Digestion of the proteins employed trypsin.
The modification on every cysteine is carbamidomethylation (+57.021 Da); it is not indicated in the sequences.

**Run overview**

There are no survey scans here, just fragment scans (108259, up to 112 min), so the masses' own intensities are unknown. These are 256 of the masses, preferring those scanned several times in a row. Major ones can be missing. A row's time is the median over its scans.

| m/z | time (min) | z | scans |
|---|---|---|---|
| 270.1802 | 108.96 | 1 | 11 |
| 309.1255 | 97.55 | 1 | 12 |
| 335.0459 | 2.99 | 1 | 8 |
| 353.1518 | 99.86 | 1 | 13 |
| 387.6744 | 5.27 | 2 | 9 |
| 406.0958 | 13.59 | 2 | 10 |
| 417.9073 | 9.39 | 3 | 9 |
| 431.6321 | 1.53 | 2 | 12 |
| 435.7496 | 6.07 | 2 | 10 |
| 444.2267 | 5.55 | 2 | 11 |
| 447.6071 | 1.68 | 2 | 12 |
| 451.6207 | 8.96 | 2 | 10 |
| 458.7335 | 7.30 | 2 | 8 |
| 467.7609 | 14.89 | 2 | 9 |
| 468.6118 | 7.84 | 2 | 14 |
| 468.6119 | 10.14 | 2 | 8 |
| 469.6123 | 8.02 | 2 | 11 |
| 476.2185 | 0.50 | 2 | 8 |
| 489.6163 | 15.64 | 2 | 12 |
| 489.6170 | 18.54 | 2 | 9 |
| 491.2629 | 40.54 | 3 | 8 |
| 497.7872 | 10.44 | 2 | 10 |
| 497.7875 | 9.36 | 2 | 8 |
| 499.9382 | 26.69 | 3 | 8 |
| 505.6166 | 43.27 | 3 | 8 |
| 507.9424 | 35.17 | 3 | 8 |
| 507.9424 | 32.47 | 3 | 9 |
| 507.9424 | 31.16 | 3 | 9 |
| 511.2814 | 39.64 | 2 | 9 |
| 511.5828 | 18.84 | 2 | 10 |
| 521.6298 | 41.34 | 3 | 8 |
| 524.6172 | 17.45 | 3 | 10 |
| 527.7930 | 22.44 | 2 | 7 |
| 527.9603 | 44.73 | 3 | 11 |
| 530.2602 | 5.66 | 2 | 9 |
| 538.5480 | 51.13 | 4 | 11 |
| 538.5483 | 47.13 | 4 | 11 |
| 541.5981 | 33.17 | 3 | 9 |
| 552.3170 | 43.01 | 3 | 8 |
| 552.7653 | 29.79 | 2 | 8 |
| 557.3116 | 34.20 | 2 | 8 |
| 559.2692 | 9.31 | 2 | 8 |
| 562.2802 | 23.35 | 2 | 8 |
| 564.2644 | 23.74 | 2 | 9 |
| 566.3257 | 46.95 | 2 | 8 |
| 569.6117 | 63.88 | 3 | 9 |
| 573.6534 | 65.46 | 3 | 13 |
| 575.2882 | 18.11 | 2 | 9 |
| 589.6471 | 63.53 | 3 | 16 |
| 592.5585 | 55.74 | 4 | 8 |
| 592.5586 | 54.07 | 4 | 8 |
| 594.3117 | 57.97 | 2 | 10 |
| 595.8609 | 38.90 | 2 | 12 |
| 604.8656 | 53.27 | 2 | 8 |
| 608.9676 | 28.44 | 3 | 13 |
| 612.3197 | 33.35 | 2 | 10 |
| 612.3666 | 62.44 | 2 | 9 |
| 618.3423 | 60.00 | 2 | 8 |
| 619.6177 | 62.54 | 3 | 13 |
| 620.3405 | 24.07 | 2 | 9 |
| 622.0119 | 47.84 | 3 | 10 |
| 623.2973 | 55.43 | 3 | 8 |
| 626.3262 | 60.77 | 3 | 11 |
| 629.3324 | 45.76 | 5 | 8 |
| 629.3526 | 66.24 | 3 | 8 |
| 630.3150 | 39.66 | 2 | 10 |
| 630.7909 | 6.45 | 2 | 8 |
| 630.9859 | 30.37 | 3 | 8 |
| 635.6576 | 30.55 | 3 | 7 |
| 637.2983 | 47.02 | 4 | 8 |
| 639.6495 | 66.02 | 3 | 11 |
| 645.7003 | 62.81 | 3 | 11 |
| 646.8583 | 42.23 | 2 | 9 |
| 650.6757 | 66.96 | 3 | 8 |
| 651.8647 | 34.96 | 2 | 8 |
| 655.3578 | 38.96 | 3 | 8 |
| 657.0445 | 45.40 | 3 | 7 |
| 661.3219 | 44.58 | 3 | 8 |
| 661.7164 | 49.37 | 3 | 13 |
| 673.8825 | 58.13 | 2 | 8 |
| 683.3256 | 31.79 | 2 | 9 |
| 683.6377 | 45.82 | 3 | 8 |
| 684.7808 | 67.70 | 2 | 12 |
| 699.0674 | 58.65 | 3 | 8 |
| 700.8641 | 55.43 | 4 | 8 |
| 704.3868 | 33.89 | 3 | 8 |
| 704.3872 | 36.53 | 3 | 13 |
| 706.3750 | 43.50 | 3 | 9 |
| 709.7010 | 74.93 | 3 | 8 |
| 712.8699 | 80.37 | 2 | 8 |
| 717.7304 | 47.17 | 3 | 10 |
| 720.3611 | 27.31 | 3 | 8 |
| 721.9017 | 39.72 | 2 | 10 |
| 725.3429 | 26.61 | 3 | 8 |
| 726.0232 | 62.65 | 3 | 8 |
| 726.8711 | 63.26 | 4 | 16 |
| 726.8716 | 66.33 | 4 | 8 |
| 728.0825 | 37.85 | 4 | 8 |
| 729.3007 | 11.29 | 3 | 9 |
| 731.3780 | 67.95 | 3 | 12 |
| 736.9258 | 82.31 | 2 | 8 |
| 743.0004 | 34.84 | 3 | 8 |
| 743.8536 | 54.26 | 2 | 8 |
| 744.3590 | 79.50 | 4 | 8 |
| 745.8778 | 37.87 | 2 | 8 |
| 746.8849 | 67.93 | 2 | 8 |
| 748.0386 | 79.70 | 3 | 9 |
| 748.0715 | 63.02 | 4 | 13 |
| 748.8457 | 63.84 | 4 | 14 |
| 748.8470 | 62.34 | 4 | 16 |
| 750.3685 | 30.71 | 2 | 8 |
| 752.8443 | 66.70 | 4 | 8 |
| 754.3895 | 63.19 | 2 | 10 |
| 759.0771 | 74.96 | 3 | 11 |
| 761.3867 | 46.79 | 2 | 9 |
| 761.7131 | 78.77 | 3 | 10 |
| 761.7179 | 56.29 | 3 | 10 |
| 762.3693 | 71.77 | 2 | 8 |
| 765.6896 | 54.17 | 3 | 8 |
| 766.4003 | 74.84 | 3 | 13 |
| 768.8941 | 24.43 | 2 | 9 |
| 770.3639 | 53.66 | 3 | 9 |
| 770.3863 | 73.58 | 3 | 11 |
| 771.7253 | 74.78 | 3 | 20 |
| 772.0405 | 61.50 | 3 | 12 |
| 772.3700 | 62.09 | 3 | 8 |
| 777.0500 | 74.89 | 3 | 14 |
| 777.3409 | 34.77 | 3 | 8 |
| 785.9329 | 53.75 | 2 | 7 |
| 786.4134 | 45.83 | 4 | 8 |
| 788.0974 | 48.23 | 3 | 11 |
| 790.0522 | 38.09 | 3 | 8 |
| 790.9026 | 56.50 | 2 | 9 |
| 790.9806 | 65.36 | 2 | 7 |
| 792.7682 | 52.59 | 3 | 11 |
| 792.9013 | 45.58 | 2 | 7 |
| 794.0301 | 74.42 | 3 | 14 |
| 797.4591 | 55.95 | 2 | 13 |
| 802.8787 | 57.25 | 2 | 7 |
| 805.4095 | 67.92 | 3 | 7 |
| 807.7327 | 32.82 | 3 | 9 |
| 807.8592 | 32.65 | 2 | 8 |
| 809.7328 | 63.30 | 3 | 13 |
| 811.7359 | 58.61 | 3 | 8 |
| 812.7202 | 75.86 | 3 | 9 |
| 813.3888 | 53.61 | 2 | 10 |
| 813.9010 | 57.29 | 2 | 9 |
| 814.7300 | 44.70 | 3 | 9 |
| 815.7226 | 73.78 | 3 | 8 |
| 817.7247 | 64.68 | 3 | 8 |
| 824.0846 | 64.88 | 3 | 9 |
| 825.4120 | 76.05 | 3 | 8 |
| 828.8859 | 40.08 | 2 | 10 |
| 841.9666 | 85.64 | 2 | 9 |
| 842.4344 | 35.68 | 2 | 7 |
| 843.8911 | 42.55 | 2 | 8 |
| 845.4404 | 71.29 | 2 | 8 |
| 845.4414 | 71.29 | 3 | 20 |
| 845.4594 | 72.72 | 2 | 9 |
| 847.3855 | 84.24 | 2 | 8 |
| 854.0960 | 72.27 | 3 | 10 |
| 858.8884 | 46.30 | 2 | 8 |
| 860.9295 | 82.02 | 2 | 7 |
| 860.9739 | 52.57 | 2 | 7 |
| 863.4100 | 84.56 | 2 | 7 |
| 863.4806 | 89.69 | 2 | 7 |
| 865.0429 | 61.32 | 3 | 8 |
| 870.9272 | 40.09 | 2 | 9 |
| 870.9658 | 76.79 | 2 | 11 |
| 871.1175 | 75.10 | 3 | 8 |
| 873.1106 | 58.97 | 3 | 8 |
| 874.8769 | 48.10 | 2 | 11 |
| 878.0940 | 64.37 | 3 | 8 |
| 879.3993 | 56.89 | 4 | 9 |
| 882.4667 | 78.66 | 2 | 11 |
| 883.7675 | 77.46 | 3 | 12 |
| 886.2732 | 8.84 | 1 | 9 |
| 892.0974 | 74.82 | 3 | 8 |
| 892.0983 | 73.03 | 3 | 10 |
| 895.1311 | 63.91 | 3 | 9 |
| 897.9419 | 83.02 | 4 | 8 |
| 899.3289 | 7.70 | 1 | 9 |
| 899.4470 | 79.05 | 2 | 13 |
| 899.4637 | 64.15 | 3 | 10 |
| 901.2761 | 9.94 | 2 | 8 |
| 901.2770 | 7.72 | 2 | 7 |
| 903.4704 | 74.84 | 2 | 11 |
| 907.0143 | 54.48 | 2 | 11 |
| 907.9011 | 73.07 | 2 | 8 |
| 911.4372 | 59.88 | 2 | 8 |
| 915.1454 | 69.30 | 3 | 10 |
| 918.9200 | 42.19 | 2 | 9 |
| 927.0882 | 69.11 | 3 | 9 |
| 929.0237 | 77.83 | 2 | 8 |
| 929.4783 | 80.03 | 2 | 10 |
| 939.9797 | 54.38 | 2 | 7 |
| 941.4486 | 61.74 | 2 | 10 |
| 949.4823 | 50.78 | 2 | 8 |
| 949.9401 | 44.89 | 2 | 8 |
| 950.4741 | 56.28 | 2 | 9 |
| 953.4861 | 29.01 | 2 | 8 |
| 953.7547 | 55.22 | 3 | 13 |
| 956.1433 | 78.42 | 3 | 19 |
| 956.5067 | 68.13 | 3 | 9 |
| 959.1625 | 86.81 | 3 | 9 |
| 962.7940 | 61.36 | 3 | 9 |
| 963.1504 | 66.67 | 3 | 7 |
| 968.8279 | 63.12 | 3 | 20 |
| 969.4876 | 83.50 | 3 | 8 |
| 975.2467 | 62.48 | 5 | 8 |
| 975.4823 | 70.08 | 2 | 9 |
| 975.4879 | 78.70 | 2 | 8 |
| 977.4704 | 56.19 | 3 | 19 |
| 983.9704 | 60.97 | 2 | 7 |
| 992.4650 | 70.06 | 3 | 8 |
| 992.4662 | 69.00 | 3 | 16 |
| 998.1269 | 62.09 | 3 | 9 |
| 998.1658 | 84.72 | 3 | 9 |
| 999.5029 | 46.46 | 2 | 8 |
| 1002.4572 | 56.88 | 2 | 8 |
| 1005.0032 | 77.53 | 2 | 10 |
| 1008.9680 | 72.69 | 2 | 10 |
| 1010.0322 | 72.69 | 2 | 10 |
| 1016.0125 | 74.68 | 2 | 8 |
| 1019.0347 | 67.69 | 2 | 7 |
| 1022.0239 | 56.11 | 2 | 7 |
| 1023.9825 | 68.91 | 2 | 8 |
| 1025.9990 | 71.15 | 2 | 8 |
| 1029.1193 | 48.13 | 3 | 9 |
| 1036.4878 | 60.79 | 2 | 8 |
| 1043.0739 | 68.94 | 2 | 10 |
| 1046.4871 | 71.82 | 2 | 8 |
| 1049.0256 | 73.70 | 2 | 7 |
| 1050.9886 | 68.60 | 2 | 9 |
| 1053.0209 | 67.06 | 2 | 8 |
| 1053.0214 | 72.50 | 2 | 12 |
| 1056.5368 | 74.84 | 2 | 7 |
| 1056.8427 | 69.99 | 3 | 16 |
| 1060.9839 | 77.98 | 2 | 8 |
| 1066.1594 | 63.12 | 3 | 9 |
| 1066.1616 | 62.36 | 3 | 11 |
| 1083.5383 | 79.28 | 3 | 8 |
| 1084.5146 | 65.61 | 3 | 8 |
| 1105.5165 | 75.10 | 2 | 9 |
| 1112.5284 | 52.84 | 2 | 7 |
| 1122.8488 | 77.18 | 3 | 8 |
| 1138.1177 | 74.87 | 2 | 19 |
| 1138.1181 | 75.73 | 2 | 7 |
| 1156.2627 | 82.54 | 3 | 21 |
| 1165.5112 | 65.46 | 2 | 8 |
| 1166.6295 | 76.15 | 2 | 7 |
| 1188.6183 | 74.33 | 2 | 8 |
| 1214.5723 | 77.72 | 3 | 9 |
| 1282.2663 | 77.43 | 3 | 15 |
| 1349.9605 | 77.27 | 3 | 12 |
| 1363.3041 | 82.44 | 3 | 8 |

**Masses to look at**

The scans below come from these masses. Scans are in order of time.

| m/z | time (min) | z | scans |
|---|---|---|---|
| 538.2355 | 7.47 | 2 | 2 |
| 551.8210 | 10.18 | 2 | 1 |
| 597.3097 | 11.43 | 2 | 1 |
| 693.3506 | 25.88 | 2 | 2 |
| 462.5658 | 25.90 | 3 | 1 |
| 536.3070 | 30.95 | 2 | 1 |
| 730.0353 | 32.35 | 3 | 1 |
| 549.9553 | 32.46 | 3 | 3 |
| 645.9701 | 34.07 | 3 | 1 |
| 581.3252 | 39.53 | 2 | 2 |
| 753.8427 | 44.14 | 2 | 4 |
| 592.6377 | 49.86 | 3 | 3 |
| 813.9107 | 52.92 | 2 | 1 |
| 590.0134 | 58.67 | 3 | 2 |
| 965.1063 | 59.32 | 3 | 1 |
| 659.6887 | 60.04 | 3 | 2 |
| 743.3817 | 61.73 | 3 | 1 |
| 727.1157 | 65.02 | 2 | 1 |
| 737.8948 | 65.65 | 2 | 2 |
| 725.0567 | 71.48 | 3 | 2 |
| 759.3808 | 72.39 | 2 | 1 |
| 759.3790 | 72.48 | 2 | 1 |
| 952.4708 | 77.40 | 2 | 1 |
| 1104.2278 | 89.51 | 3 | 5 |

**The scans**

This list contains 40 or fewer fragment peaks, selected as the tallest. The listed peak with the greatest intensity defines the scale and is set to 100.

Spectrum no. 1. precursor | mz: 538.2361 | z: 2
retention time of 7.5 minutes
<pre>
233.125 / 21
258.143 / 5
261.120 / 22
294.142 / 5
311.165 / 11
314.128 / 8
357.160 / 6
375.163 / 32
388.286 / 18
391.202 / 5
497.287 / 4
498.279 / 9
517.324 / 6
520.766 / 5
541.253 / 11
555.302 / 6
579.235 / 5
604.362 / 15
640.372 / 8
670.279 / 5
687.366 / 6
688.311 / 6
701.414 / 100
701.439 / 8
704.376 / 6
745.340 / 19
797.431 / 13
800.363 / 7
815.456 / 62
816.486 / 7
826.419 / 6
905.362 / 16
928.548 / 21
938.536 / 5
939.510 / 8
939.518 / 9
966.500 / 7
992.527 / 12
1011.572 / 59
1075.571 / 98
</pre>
Candidate peptides:
- GLCGNFDHR, 75%
- another sequence or form, 25%
Annotation: y5 = 688.311; y6 = 745.340; y7 = 905.362

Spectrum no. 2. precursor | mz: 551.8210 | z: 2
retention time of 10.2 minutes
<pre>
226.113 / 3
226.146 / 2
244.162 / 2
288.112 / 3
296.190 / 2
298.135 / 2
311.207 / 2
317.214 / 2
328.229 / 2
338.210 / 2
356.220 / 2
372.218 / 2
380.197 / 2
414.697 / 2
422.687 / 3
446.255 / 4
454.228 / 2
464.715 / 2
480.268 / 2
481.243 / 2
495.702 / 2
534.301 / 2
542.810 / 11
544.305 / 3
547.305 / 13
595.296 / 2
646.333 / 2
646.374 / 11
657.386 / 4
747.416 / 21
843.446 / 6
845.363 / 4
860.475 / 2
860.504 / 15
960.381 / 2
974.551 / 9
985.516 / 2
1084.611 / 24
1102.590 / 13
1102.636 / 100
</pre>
Candidate peptides:
- KNITVTEGLK, 99%
Annotation: b2-NH3 = 226.113; y3 = 317.214; a3 = 328.229; b3-H2O = 338.210; b3 = 356.220; y4 = 446.255; p-H2O(2+) = 542.810; y5 = 547.305; y6 = 646.374; b6 = 657.386; y7 = 747.416; b8 = 843.446; y8 = 860.504; y9 = 974.551; p = 1102.636

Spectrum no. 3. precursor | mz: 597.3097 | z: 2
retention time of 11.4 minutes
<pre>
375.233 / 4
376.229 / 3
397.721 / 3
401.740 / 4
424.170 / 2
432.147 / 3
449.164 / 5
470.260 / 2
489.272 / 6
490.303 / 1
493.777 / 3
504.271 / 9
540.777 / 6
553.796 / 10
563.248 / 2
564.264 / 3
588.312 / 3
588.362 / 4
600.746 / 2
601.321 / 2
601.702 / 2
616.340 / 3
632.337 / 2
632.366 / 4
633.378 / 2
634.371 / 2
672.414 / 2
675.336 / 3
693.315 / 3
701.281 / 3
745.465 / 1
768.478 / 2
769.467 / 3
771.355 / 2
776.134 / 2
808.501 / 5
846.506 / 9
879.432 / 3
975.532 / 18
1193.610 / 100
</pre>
Candidate peptides:
- SMETLKETVR, 99%
Annotation: y3 = 375.233; b4 = 449.164; y4 = 504.271; y9(2+) = 553.796; p-H2O(2+) = 588.312; y5 = 632.366; y6 = 745.465; y7 = 846.506; y8 = 975.532; p = 1193.610

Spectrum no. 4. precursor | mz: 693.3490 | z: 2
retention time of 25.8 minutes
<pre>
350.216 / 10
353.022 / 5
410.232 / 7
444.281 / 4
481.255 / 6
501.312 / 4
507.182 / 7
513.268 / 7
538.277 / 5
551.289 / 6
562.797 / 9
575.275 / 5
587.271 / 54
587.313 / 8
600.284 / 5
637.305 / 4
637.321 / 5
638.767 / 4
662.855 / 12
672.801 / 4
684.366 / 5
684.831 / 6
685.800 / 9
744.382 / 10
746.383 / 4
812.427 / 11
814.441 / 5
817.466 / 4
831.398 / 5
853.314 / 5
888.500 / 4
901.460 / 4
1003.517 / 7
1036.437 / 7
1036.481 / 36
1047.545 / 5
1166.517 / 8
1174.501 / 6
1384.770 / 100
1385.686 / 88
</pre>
Candidate peptides:
- LVHYEGLFHDR, 90%
Annotation: b3 = 350.216; y9(2+) = 587.271; p-NH3(2+) = 684.831; y6 = 744.382; b7 = 812.427; y8 = 1036.481; p = 1385.686

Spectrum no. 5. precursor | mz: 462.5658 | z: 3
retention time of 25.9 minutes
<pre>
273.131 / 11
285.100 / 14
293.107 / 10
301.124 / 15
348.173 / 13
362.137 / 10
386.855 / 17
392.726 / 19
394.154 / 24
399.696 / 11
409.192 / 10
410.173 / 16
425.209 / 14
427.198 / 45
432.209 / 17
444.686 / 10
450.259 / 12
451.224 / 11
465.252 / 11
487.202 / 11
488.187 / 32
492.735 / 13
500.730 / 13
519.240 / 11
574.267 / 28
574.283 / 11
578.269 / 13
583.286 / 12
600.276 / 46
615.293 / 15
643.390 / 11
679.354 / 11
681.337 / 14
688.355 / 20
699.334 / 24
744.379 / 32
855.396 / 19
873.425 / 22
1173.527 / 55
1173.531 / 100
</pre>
Candidate peptides:
- LVHYEGLFHDR, 99%
Annotation: internal-HY-CO = 273.131; internal-YE = 293.107; internal-HY = 301.124; y3-H2O = 409.192; y3-NH3 = 410.173; y3 = 427.198; y4 = 574.267; y9-H2O(2+) = 578.269; b6-H2O = 681.337; b6 = 699.334; y6 = 744.379; y7-H2O = 855.396; y7 = 873.425; y9 = 1173.531

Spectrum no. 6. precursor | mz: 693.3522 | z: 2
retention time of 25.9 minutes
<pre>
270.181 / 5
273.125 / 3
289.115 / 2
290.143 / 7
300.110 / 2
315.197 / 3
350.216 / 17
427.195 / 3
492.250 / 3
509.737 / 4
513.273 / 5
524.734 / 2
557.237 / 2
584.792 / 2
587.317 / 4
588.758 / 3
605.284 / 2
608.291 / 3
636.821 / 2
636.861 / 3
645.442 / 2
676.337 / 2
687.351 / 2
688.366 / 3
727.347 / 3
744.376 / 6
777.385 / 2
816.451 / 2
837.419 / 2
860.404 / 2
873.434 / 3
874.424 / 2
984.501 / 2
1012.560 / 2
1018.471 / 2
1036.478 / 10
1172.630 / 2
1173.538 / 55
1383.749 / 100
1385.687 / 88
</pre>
Same precursor as scan 4 and at about the same time. Recurring here: that scan's b3, y6 and y8.
Candidate peptides:
- LVHYEGLFHDR, 99%
Annotation: y2 = 290.143; b3 = 350.216; y3 = 427.195; y8-H2O(2+) = 509.737; b4 = 513.273; y4-NH3 = 557.237; y5 = 687.351; y6-NH3 = 727.347; y6 = 744.376; y8-H2O = 1018.471; y8 = 1036.478; y9 = 1173.538; p = 1385.687

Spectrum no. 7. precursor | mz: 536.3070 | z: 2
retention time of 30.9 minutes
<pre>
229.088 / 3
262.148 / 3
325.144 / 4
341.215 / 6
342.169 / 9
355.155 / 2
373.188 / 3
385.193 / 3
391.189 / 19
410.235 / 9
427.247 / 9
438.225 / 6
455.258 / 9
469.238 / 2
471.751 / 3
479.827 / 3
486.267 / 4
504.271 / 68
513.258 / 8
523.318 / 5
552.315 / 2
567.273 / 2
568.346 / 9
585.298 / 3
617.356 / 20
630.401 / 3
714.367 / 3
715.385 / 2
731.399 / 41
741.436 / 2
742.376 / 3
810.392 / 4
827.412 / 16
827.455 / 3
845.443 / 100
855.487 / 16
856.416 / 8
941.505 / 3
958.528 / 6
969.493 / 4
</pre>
Candidate peptides:
- LINNIIESR, 99%
Annotation: y2 = 262.148; b3 = 341.215; y3 = 391.189; b4-NH3 = 438.225; b4 = 455.258; y4-H2O = 486.267; y4 = 504.271; b5 = 568.346; y5 = 617.356; y6-NH3 = 714.367; y6 = 731.399; y7 = 845.443; y8-NH3 = 941.505; y8 = 958.528

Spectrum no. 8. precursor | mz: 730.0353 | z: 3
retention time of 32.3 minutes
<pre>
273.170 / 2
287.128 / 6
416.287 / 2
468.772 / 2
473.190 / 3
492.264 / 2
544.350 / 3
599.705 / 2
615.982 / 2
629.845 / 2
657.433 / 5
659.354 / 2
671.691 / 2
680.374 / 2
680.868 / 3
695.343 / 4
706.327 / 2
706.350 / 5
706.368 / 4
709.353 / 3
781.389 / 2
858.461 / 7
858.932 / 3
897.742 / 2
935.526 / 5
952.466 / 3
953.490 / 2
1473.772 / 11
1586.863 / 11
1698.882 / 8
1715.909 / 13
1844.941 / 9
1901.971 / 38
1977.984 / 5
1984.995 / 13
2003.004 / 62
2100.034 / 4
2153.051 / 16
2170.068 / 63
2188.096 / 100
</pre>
Candidate peptides:
- ANTGEEINTHSVYDIQIKR, 99%
Annotation: b3 = 287.128; b5 = 473.190; y4 = 544.350; y10(2+) = 629.845; y5 = 657.433; y11(2+) = 680.374; y14(2+) = 858.461; y7 = 935.526; y12 = 1473.772; y13 = 1586.863; y14-NH3 = 1698.882; y14 = 1715.909; y15 = 1844.941; y16 = 1901.971; y17-H2O = 1984.995; y17 = 2003.004; y18-NH3 = 2100.034; p = 2188.096

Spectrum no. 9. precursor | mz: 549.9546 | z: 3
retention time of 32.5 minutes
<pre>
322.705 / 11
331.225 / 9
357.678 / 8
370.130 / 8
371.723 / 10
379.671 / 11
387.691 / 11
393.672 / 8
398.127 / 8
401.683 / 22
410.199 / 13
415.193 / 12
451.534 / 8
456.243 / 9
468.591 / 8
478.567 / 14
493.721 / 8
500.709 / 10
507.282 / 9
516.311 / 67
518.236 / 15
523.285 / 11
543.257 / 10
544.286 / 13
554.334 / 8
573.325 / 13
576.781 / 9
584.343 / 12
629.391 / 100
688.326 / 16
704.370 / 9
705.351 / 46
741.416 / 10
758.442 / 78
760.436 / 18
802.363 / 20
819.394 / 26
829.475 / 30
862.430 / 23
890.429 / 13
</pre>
Candidate peptides:
- YKLGENNAELNALAK, 90%
Annotation: b7-NH3(2+) = 401.683; b7(2+) = 410.199; y5 = 516.311; p-NH3(3+) = 544.286; y6 = 629.391; b6-NH3 = 688.326; b6 = 705.351; y7-NH3 = 741.416; y7 = 758.442; b7-NH3 = 802.363; b7 = 819.394; y8 = 829.475; a8 = 862.430; b8 = 890.429

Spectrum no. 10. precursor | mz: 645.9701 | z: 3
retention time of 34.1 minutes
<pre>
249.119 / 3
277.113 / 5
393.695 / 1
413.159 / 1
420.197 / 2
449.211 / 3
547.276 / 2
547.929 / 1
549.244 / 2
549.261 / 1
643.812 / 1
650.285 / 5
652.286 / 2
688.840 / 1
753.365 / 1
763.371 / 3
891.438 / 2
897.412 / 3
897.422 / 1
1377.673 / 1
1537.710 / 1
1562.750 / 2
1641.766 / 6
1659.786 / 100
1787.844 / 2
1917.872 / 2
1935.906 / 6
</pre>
Candidate peptides:
- FEPGEEKEVQLTEMGGR, 99%
Annotation: a2 = 249.119; b2 = 277.113; y4 = 420.197; y5 = 549.244; b11(2+) = 643.812; y6 = 650.285; y12(2+) = 688.840; y13(2+) = 753.365; y7 = 763.371; y8 = 891.438; y14 = 1562.750; y15-H2O = 1641.766; y15 = 1659.786; p = 1935.906

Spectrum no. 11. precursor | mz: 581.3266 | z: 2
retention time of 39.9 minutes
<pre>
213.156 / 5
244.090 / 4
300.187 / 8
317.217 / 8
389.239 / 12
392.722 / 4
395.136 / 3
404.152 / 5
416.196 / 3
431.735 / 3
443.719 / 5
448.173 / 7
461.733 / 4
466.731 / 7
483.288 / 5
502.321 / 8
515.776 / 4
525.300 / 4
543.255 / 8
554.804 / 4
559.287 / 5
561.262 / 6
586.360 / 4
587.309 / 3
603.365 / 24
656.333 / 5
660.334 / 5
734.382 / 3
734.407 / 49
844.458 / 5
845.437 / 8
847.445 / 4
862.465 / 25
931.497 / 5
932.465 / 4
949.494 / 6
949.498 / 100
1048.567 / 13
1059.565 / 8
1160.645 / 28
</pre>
Candidate peptides:
- LVSQMTLLEK, 99%
Annotation: b2 = 213.156; b3 = 300.187; y3 = 389.239; y7(2+) = 431.735; y4 = 502.321; y9-H2O(2+) = 515.776; b5 = 559.287; y5 = 603.365; b6 = 660.334; y6 = 734.407; y7-H2O = 844.458; y7-NH3 = 845.437; y7 = 862.465; y8-H2O = 931.497; y8-NH3 = 932.465; y8 = 949.498; y9 = 1048.567

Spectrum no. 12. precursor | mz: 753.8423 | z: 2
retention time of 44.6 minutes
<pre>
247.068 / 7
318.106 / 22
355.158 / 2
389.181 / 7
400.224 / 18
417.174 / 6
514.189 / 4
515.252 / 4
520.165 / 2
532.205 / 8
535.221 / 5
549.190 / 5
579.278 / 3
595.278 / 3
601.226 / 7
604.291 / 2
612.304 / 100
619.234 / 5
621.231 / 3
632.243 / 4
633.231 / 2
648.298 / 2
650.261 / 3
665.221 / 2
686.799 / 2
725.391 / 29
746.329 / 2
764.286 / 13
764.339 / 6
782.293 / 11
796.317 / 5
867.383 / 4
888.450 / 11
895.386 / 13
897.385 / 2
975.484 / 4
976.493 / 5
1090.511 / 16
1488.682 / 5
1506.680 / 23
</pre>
Candidate peptides:
- MDAVDSYIPDPQR, 99%
Annotation: b2 = 247.068; b3 = 318.106; a4 = 389.181; y3 = 400.224; b4 = 417.174; b5-H2O = 514.189; y4 = 515.252; b5 = 532.205; y5-NH3 = 595.278; b6-H2O = 601.226; y5 = 612.304; b6 = 619.234; y6 = 725.391; b7-H2O = 764.286; b7 = 782.293; a8 = 867.383; y7 = 888.450; b8 = 895.386; y8 = 975.484; y8+i = 976.493; y9 = 1090.511; p = 1506.680

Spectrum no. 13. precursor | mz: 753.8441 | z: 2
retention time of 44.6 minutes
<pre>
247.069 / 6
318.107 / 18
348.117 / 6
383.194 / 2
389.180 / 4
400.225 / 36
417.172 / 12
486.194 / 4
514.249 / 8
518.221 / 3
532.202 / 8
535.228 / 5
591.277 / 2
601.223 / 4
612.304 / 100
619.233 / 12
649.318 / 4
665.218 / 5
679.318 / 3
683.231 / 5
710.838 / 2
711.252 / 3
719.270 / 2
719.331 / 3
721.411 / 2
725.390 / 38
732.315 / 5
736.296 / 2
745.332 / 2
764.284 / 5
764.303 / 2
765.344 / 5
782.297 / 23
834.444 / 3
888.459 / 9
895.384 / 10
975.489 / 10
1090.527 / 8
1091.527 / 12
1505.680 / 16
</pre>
The same precursor as scan 12 and at about the same time. The peaks in common include scan 12's b7, b8, y3, y5, y6, y7, y8 and y9.
Candidate peptides:
- MDAVDSYIPDPQR, 99%
Annotation: b2 = 247.069; b3 = 318.107; y3-NH3 = 383.194; a4 = 389.180; y3 = 400.225; b4 = 417.172; b5 = 532.202; b6-H2O = 601.223; y5 = 612.304; b6 = 619.233; y12-H2O(2+) = 679.318; y6 = 725.390; p-NH3(2+) = 745.332; b7-H2O = 764.284; b7 = 782.297; y7 = 888.459; b8 = 895.384; y8 = 975.489; y9 = 1090.527

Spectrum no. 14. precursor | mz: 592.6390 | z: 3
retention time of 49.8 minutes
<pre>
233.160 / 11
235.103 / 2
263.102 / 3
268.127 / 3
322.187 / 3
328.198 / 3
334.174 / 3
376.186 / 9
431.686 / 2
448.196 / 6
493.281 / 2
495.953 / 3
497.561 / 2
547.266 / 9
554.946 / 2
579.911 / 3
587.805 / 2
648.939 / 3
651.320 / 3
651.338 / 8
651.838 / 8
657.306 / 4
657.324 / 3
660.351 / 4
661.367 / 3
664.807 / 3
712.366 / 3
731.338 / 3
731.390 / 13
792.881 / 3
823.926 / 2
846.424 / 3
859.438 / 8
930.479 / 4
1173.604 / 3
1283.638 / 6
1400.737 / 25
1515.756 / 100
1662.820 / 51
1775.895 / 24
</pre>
Candidate peptides:
- IFDVQDKAQAIVDDAK, 99%
Annotation: a2 = 233.160; internal-FD = 263.102; internal-KAQ = 328.198; b3 = 376.186; y4 = 448.196; y5 = 547.266; y15(3+) = 554.946; y12(2+) = 651.338; y12(2+)+i = 651.838; y6 = 660.351; y7 = 731.390; b7 = 846.424; y8 = 859.438; y9 = 930.479; y11 = 1173.604; y12-H2O = 1283.638; y13 = 1400.737; y14 = 1515.756; y15 = 1662.820; p = 1775.895

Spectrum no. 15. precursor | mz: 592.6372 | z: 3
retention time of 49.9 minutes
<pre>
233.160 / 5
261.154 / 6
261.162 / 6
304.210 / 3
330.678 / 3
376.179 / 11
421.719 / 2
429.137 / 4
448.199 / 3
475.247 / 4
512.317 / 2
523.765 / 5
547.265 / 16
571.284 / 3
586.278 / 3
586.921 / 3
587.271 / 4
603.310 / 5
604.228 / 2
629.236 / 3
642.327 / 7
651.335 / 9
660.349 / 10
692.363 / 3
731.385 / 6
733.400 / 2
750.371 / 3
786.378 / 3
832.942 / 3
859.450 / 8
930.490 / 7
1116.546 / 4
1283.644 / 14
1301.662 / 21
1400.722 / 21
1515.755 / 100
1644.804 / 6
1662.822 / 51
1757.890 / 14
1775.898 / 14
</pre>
The same precursor as scan 14 and at about the same time. Shared peaks include that scan's y6, y7, y8, y9, y12(2+), y13, y14 and y15.
Candidate peptides:
- IFDVQDKAQAIVDDAK, 99%
Annotation: a2 = 233.160; b2 = 261.162; y6(2+) = 330.678; b3 = 376.179; y8-NH3(2+) = 421.719; y4 = 448.199; b4 = 475.247; y5 = 547.265; b5-NH3 = 586.278; b5 = 603.310; y12-H2O(2+) = 642.327; y12(2+) = 651.335; y6 = 660.349; y13-NH3(2+) = 692.363; y7 = 731.385; y8 = 859.450; y9 = 930.490; b10 = 1116.546; y12-H2O = 1283.644; y12 = 1301.662; y13 = 1400.722; y14 = 1515.755; y15-H2O = 1644.804; y15 = 1662.822; p = 1775.898

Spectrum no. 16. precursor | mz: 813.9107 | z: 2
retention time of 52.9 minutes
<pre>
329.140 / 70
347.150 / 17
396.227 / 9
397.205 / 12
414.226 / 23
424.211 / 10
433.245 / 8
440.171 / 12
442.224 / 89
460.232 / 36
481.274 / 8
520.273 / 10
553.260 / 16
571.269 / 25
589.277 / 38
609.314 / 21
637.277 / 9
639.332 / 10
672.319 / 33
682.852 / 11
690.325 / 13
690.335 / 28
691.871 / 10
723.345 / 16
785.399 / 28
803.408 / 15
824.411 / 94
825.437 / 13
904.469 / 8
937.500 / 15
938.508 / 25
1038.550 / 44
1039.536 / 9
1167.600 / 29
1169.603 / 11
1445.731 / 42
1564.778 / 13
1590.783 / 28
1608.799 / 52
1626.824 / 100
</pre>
Candidate peptides:
- SGTTLETLTNESFVK, 99%
Annotation: b4-H2O = 329.140; b4 = 347.150; b5-H2O = 442.224; b5 = 460.232; b6-H2O = 571.269; b6 = 589.277; y5 = 609.314; b7-H2O = 672.319; y12-NH3(2+) = 682.852; b7 = 690.335; b8-H2O = 785.399; b8 = 803.408; y7 = 824.411; b9 = 904.469; y8 = 937.500; y9 = 1038.550; y10 = 1167.600; p = 1626.824

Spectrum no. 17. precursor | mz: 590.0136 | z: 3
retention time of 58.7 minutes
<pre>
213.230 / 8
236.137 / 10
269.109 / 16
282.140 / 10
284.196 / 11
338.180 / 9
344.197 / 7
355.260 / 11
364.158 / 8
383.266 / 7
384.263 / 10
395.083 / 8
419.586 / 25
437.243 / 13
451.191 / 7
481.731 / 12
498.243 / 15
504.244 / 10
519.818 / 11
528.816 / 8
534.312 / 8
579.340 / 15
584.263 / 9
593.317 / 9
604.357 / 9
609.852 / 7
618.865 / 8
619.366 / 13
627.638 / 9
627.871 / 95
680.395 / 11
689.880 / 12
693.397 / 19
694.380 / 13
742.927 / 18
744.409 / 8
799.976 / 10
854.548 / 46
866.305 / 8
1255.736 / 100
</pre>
Candidate peptides:
- AVIVMPTTTPLIKVER, 90%
Annotation: b3 = 284.196; internal-IVM = 344.197; b4 = 383.266; y9-H2O(2+) = 519.818; y9(2+) = 528.816; y10(2+) = 579.340; y11-H2O(2+) = 618.865; y11-NH3(2+) = 619.366; y11(2+) = 627.871; y12(2+) = 693.397; y13(2+) = 742.927; y7 = 854.548

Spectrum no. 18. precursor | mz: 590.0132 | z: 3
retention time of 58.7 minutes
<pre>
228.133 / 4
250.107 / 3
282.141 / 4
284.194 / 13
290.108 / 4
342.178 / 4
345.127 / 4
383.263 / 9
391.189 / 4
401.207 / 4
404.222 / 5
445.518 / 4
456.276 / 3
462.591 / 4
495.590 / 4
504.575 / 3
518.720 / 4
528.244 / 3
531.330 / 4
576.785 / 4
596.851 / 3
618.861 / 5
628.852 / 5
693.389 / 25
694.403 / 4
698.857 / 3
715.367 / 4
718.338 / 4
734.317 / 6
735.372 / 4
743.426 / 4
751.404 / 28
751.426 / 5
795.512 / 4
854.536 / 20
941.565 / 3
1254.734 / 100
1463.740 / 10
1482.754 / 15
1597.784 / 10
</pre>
Same precursor as scan 17 and at about the same time. Shared peaks include that scan's b3, b4, y7 and y12(2+).
Candidate peptides:
- AVIVMPTTTPLIKVER, 90%
Annotation: b3 = 284.194; b4 = 383.263; y4 = 531.330; y11-H2O(2+) = 618.861; y12(2+) = 693.389; y7 = 854.536; y11 = 1254.734

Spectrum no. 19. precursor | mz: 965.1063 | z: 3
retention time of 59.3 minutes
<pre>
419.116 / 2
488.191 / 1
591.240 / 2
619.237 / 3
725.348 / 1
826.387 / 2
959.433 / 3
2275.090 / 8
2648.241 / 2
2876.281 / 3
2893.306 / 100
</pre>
Candidate peptides:
- MDGDSLPVSAFADKADGQYVTGASAYEK, 60%
- another sequence or form, 40%
Annotation: b4 = 419.116; a6 = 591.240; b6 = 619.237; y7 = 725.348; y8 = 826.387; p-NH3(3+) = 959.433; y22 = 2275.090; p = 2893.306

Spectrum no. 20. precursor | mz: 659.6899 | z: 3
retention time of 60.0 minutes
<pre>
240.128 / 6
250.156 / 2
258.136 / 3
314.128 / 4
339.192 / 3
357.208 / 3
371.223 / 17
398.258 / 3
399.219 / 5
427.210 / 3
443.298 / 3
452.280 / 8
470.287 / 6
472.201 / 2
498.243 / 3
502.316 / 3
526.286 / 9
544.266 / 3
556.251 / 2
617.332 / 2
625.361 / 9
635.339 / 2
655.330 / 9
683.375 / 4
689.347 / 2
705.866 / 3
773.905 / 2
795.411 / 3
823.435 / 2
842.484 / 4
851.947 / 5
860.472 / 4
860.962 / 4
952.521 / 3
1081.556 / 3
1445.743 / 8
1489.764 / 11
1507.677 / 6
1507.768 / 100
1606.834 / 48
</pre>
Candidate peptides:
- GSIIVPTDLENNVVELHK, 90%
Annotation: b4 = 371.223; b5-H2O = 452.280; b5 = 470.287; internal-DLEN = 472.201; y4 = 526.286; y5 = 625.361; y11(2+) = 655.330; y12(2+) = 705.866; y14-NH3(2+) = 795.411; y15-NH3(2+) = 851.947; y15(2+) = 860.472; y8 = 952.521; y9 = 1081.556; y13-H2O = 1489.764; y13 = 1507.768; y14 = 1606.834

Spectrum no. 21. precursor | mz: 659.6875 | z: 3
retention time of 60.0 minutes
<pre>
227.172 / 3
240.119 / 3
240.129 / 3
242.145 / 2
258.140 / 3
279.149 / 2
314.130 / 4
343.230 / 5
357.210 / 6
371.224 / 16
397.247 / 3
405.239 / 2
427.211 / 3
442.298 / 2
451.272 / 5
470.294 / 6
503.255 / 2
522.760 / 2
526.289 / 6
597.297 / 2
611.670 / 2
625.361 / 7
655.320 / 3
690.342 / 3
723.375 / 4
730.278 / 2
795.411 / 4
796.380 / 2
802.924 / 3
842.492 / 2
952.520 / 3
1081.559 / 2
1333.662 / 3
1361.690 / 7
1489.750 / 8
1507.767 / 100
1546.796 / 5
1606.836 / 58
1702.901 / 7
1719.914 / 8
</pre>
The same precursor as scan 20 and at about the same time. Shared peaks include scan 20's b4, b5, y4, y5, y8, y9, y13 and y14.
Candidate peptides:
- GSIIVPTDLENNVVELHK, 90%
Annotation: internal-II = 227.172; b3-H2O = 240.129; b3 = 258.140; internal-PTD = 314.130; a4 = 343.230; b4 = 371.224; y3 = 397.247; a5 = 442.298; b5 = 470.294; y4 = 526.289; y16(3+) = 611.670; y5 = 625.361; y14-NH3(2+) = 795.411; y8 = 952.520; y9 = 1081.559; y13-H2O = 1489.750; y13 = 1507.767; y14 = 1606.836; y15-NH3 = 1702.901; y15 = 1719.914

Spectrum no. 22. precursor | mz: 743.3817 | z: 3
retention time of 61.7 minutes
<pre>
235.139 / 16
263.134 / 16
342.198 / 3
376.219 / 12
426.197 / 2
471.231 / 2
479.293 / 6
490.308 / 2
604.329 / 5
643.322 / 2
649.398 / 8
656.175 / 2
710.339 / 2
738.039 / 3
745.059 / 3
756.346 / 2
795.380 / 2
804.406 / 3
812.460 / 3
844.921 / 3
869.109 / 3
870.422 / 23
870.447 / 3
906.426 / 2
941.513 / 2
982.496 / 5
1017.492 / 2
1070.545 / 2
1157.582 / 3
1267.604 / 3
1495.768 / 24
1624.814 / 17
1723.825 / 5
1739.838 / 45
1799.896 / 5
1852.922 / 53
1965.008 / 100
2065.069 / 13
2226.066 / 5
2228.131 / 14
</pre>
Candidate peptides:
- YVILDEPIQSEEYGIGFKK, 99%
Annotation: b2 = 263.134; internal-ILD = 342.198; b3 = 376.219; y4 = 479.293; b5 = 604.329; y11(2+) = 643.322; y6 = 649.398; y7 = 812.460; y15(2+) = 870.422; y9 = 1070.545; y10 = 1157.582; y13 = 1495.768; y14 = 1624.814; y15 = 1739.838; y16 = 1852.922; y18 = 2065.069; p = 2228.131

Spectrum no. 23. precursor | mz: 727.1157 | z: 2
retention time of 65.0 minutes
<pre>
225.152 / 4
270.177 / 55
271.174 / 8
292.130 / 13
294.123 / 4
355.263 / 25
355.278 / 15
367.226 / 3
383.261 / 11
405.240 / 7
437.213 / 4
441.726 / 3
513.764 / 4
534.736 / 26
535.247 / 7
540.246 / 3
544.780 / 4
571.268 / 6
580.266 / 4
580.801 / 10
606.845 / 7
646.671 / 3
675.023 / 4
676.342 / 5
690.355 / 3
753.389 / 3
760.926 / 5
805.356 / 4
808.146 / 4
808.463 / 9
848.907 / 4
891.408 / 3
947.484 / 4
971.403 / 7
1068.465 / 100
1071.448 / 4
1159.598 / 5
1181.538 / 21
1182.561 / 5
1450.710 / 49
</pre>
Candidate peptides: not identified

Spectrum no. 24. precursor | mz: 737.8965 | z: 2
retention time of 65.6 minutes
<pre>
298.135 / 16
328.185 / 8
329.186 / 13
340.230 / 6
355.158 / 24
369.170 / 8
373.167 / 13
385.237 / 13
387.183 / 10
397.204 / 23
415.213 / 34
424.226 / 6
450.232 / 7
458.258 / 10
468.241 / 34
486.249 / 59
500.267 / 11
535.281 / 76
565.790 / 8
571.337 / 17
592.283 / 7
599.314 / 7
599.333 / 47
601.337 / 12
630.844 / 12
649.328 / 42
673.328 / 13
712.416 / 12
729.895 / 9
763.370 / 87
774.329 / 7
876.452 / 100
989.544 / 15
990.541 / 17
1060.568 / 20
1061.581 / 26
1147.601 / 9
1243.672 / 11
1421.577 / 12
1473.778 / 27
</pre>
Candidate peptides:
- VDLSAILNNPYAGK, 99%
Annotation: b3 = 328.185; internal-DLSA = 387.183; b4-H2O = 397.204; b4 = 415.213; a5 = 458.258; b5-H2O = 468.241; b5 = 486.249; y5 = 535.281; y11-NH3(2+) = 565.790; a6 = 571.337; b6 = 599.333; y12(2+) = 630.844; y6 = 649.328; b7 = 712.416; y7 = 763.370; y8 = 876.452; y9 = 989.544; y9+i = 990.541; y10 = 1060.568; y11 = 1147.601; y12-NH3 = 1243.672

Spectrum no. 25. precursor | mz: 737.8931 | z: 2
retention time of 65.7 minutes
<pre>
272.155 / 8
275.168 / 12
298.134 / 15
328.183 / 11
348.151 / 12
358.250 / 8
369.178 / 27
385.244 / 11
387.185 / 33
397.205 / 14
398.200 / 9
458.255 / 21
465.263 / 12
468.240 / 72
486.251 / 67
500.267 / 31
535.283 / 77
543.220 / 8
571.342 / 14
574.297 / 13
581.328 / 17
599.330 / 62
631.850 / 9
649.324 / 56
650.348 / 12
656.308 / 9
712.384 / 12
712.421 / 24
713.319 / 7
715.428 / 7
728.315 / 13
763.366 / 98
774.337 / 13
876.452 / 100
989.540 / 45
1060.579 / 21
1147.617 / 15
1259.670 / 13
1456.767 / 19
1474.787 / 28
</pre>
Same precursor as scan 24 and at about the same time. The peaks in common include scan 24's b7, y5, y6, y7, y8, y9, y10 and y11.
Candidate peptides:
- VDLSAILNNPYAGK, 99%
Annotation: y3 = 275.168; b3 = 328.183; internal-LSAI = 385.244; internal-DLSA = 387.185; b4-H2O = 397.205; a5 = 458.255; b5-H2O = 468.240; b5 = 486.251; y5 = 535.283; a6 = 571.342; y11(2+) = 574.297; b6-H2O = 581.328; b6 = 599.330; y6 = 649.324; b7 = 712.421; y7 = 763.366; y8 = 876.452; y9 = 989.540; y10 = 1060.579; y11 = 1147.617

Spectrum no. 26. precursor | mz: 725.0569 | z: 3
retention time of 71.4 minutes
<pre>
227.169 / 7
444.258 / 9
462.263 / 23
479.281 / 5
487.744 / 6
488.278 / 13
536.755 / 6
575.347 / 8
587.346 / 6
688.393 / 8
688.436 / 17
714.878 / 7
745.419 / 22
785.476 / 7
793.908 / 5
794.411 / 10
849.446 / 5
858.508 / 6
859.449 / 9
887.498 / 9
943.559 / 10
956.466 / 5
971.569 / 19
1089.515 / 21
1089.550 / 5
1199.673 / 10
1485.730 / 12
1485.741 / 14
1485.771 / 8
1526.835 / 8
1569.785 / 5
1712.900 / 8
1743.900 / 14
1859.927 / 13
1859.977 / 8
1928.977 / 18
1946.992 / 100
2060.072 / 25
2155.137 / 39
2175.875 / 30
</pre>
Candidate peptides:
- IISFKVPWIDDNGTVQVNK, 99%
Annotation: y9(2+) = 487.744; y4 = 488.278; y10-NH3(2+) = 536.755; y5 = 587.346; y6 = 688.393; b6 = 688.436; b12(2+) = 714.878; y7 = 745.419; b14(2+) = 793.908; y8 = 859.449; y9-H2O = 956.466; b8 = 971.569; y10 = 1089.515; b10 = 1199.673; y13 = 1485.730; b13 = 1485.771; b14-NH3 = 1569.785; y15 = 1712.900; y16 = 1859.977; y17-H2O = 1928.977; y17 = 1946.992; y18 = 2060.072

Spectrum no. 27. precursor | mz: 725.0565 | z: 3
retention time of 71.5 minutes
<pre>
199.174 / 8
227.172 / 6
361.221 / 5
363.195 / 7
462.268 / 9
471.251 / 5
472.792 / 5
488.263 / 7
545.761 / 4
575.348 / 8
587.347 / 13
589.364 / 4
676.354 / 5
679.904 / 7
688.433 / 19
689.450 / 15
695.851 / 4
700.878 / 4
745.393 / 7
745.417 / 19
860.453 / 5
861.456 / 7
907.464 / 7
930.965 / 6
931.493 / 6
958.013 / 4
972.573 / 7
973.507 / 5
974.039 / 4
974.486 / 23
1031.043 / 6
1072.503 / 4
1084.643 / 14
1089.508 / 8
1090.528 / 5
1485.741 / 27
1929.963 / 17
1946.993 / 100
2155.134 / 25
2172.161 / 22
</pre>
The same precursor as scan 26 and at about the same time. The peaks in common include that scan's b6, y5, y7, y10, y13 and y17.
Candidate peptides:
- IISFKVPWIDDNGTVQVNK, 90%
Annotation: b2 = 227.172; internal-SFKV = 462.268; y4-NH3 = 471.251; y5 = 587.347; b5 = 589.364; b6 = 688.433; y7 = 745.417; b16(2+) = 907.464; y9 = 974.486; y10-NH3 = 1072.503; b9 = 1084.643; y10 = 1089.508; y13 = 1485.741; y17-NH3 = 1929.963; y17 = 1946.993

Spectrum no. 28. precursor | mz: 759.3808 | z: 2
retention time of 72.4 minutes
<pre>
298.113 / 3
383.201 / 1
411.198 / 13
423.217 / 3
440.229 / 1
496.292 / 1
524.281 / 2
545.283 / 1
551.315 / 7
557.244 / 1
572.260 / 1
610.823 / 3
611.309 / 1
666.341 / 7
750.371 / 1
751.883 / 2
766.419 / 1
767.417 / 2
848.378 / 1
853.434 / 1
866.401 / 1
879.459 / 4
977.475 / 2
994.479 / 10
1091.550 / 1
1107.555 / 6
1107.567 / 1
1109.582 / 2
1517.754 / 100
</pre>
Candidate peptides:
- (-17.03)-QWLLDNVDKFEK, 99%
Annotation: b2 = 298.113; a3 = 383.201; b3 = 411.198; y3 = 423.217; y7(2+) = 440.229; b4 = 524.281; y9-H2O(2+) = 545.283; y4 = 551.315; y10(2+) = 610.823; y5 = 666.341; p-H2O(2+) = 750.371; y7 = 879.459; y8 = 994.479; y9 = 1107.567; p = 1517.754

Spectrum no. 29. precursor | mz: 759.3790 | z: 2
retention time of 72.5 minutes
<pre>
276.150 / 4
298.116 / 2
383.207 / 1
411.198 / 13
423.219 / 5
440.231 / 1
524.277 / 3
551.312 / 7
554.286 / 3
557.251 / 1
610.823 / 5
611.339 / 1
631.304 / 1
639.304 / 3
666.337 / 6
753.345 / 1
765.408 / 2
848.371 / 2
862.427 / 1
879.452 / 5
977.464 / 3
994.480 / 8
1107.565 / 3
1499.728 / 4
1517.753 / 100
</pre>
Same precursor as scan 28 and at about the same time. The peaks in common include that scan's y3, y4, y5, y7, y7(2+), y8, y9 and y10(2+).
Candidate peptides:
- (-17.03)-QWLLDNVDKFEK, 99%
Annotation: y2 = 276.150; b2 = 298.116; y6(2+) = 383.207; b3 = 411.198; y3 = 423.219; y7(2+) = 440.231; b4 = 524.277; y4 = 551.312; y9(2+) = 554.286; y10(2+) = 610.823; b5 = 639.304; y5 = 666.337; b6 = 753.345; y6 = 765.408; y7-NH3 = 862.427; y7 = 879.452; y8-NH3 = 977.464; y8 = 994.480; y9 = 1107.565; p = 1517.753

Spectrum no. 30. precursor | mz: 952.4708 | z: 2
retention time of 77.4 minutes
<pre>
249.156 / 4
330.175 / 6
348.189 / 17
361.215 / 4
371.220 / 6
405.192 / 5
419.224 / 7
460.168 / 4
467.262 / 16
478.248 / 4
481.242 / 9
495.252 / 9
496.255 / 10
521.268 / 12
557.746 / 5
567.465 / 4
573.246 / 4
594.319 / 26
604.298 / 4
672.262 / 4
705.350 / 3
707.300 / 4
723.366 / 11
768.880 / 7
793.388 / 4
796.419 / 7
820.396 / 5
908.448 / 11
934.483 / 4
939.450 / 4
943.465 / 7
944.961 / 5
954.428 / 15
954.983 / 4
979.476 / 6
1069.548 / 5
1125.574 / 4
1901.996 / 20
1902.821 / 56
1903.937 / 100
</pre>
Candidate peptides:
- LSFFVENAAEYLTTGNK, 99%
Annotation: b3-H2O = 330.175; b3 = 348.189; y4 = 419.224; a4 = 467.262; internal-SFFV = 481.242; b4 = 495.252; b5 = 594.319; y13(2+) = 705.350; b6 = 723.366; y7 = 796.419; b7-NH3 = 820.396; b8 = 908.448; p-H2O(2+) = 943.465; b9 = 979.476; p = 1903.937

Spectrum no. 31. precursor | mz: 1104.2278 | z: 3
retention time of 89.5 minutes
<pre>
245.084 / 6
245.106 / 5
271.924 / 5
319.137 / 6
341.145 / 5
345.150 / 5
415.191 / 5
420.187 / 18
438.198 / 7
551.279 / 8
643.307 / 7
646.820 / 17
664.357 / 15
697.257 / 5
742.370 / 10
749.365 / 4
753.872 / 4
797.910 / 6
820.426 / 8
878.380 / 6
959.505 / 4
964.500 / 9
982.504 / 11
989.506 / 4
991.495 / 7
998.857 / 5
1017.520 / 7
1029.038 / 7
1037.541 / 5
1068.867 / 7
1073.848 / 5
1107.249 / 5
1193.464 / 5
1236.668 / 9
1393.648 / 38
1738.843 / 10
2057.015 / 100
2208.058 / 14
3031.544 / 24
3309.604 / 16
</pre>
Candidate peptides:
- SAQLGDAVQLASLPPAGDILPNKTPCYITGWG, 60%
- another sequence or form, 40%
Annotation: y3 = 319.137; internal-PAGD = 341.145; y4 = 420.187; internal-PPAGD = 438.198; internal-PPAGDI = 551.279; b7 = 643.307; b8 = 742.370; y13(2+) = 753.872; b11-NH3 = 1037.541; b13-H2O = 1236.668; y12 = 1393.648; y19 = 2057.015; b30-H2O = 3031.544

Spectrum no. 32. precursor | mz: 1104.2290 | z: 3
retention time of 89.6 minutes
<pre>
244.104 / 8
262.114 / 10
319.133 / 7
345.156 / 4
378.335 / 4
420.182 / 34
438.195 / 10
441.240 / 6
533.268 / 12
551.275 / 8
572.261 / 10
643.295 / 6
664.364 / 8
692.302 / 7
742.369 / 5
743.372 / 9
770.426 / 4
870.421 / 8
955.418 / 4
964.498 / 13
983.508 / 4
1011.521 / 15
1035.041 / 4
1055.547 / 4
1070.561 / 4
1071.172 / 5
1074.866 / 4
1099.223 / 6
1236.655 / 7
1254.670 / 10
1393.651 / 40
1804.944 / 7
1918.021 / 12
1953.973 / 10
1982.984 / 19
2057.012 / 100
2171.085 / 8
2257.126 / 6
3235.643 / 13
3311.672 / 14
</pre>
Candidate peptides:
- SAQLGDAVQLASLPPAGDILPNKTPCYITGWG, 90%
Annotation: y2 = 262.114; y3 = 319.133; internal-TGW = 345.156; y4 = 420.182; internal-PPAGD = 438.195; internal-PNKT = 441.240; y5 = 533.268; b6 = 572.261; b7 = 643.295; internal-PCYITG = 692.302; b8 = 742.369; b9 = 870.421; b10 = 983.508; b13-H2O = 1236.655; b13 = 1254.670; y12 = 1393.651; b19 = 1804.944; b20 = 1918.021; y19 = 2057.012; y21 = 2257.126; b31 = 3235.643

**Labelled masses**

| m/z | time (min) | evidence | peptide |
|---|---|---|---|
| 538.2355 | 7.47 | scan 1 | GLCGNFDHR (uncertain) |
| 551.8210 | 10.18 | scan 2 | KNITVTEGLK |
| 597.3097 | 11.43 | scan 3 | SMETLKETVR |
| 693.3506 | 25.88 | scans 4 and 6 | LVHYEGLFHDR |
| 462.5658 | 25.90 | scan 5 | LVHYEGLFHDR |
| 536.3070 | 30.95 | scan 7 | LINNIIESR |
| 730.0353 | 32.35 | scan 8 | ANTGEEINTHSVYDIQIKR |
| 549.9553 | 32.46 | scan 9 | YKLGENNAELNALAK |
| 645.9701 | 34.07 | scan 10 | FEPGEEKEVQLTEMGGR |
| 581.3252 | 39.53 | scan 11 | LVSQMTLLEK |
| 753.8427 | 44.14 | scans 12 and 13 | MDAVDSYIPDPQR |
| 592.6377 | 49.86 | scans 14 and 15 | IFDVQDKAQAIVDDAK |
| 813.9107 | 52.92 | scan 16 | SGTTLETLTNESFVK |
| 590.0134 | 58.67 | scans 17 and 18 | AVIVMPTTTPLIKVER |
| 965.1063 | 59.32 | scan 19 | MDGDSLPVSAFADKADGQYVTGASAYEK (uncertain) |
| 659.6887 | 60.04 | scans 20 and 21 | GSIIVPTDLENNVVELHK |
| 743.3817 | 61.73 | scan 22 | YVILDEPIQSEEYGIGFKK |
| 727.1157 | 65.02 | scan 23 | unassigned |
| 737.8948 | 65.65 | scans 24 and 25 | VDLSAILNNPYAGK |
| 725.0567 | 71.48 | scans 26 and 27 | IISFKVPWIDDNGTVQVNK |
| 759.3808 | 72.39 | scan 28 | (-17.03)-QWLLDNVDKFEK |
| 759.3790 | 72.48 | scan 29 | (-17.03)-QWLLDNVDKFEK |
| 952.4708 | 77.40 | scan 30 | LSFFVENAAEYLTTGNK |
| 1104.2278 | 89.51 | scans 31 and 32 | SAQLGDAVQLASLPPAGDILPNKTPCYITGWG |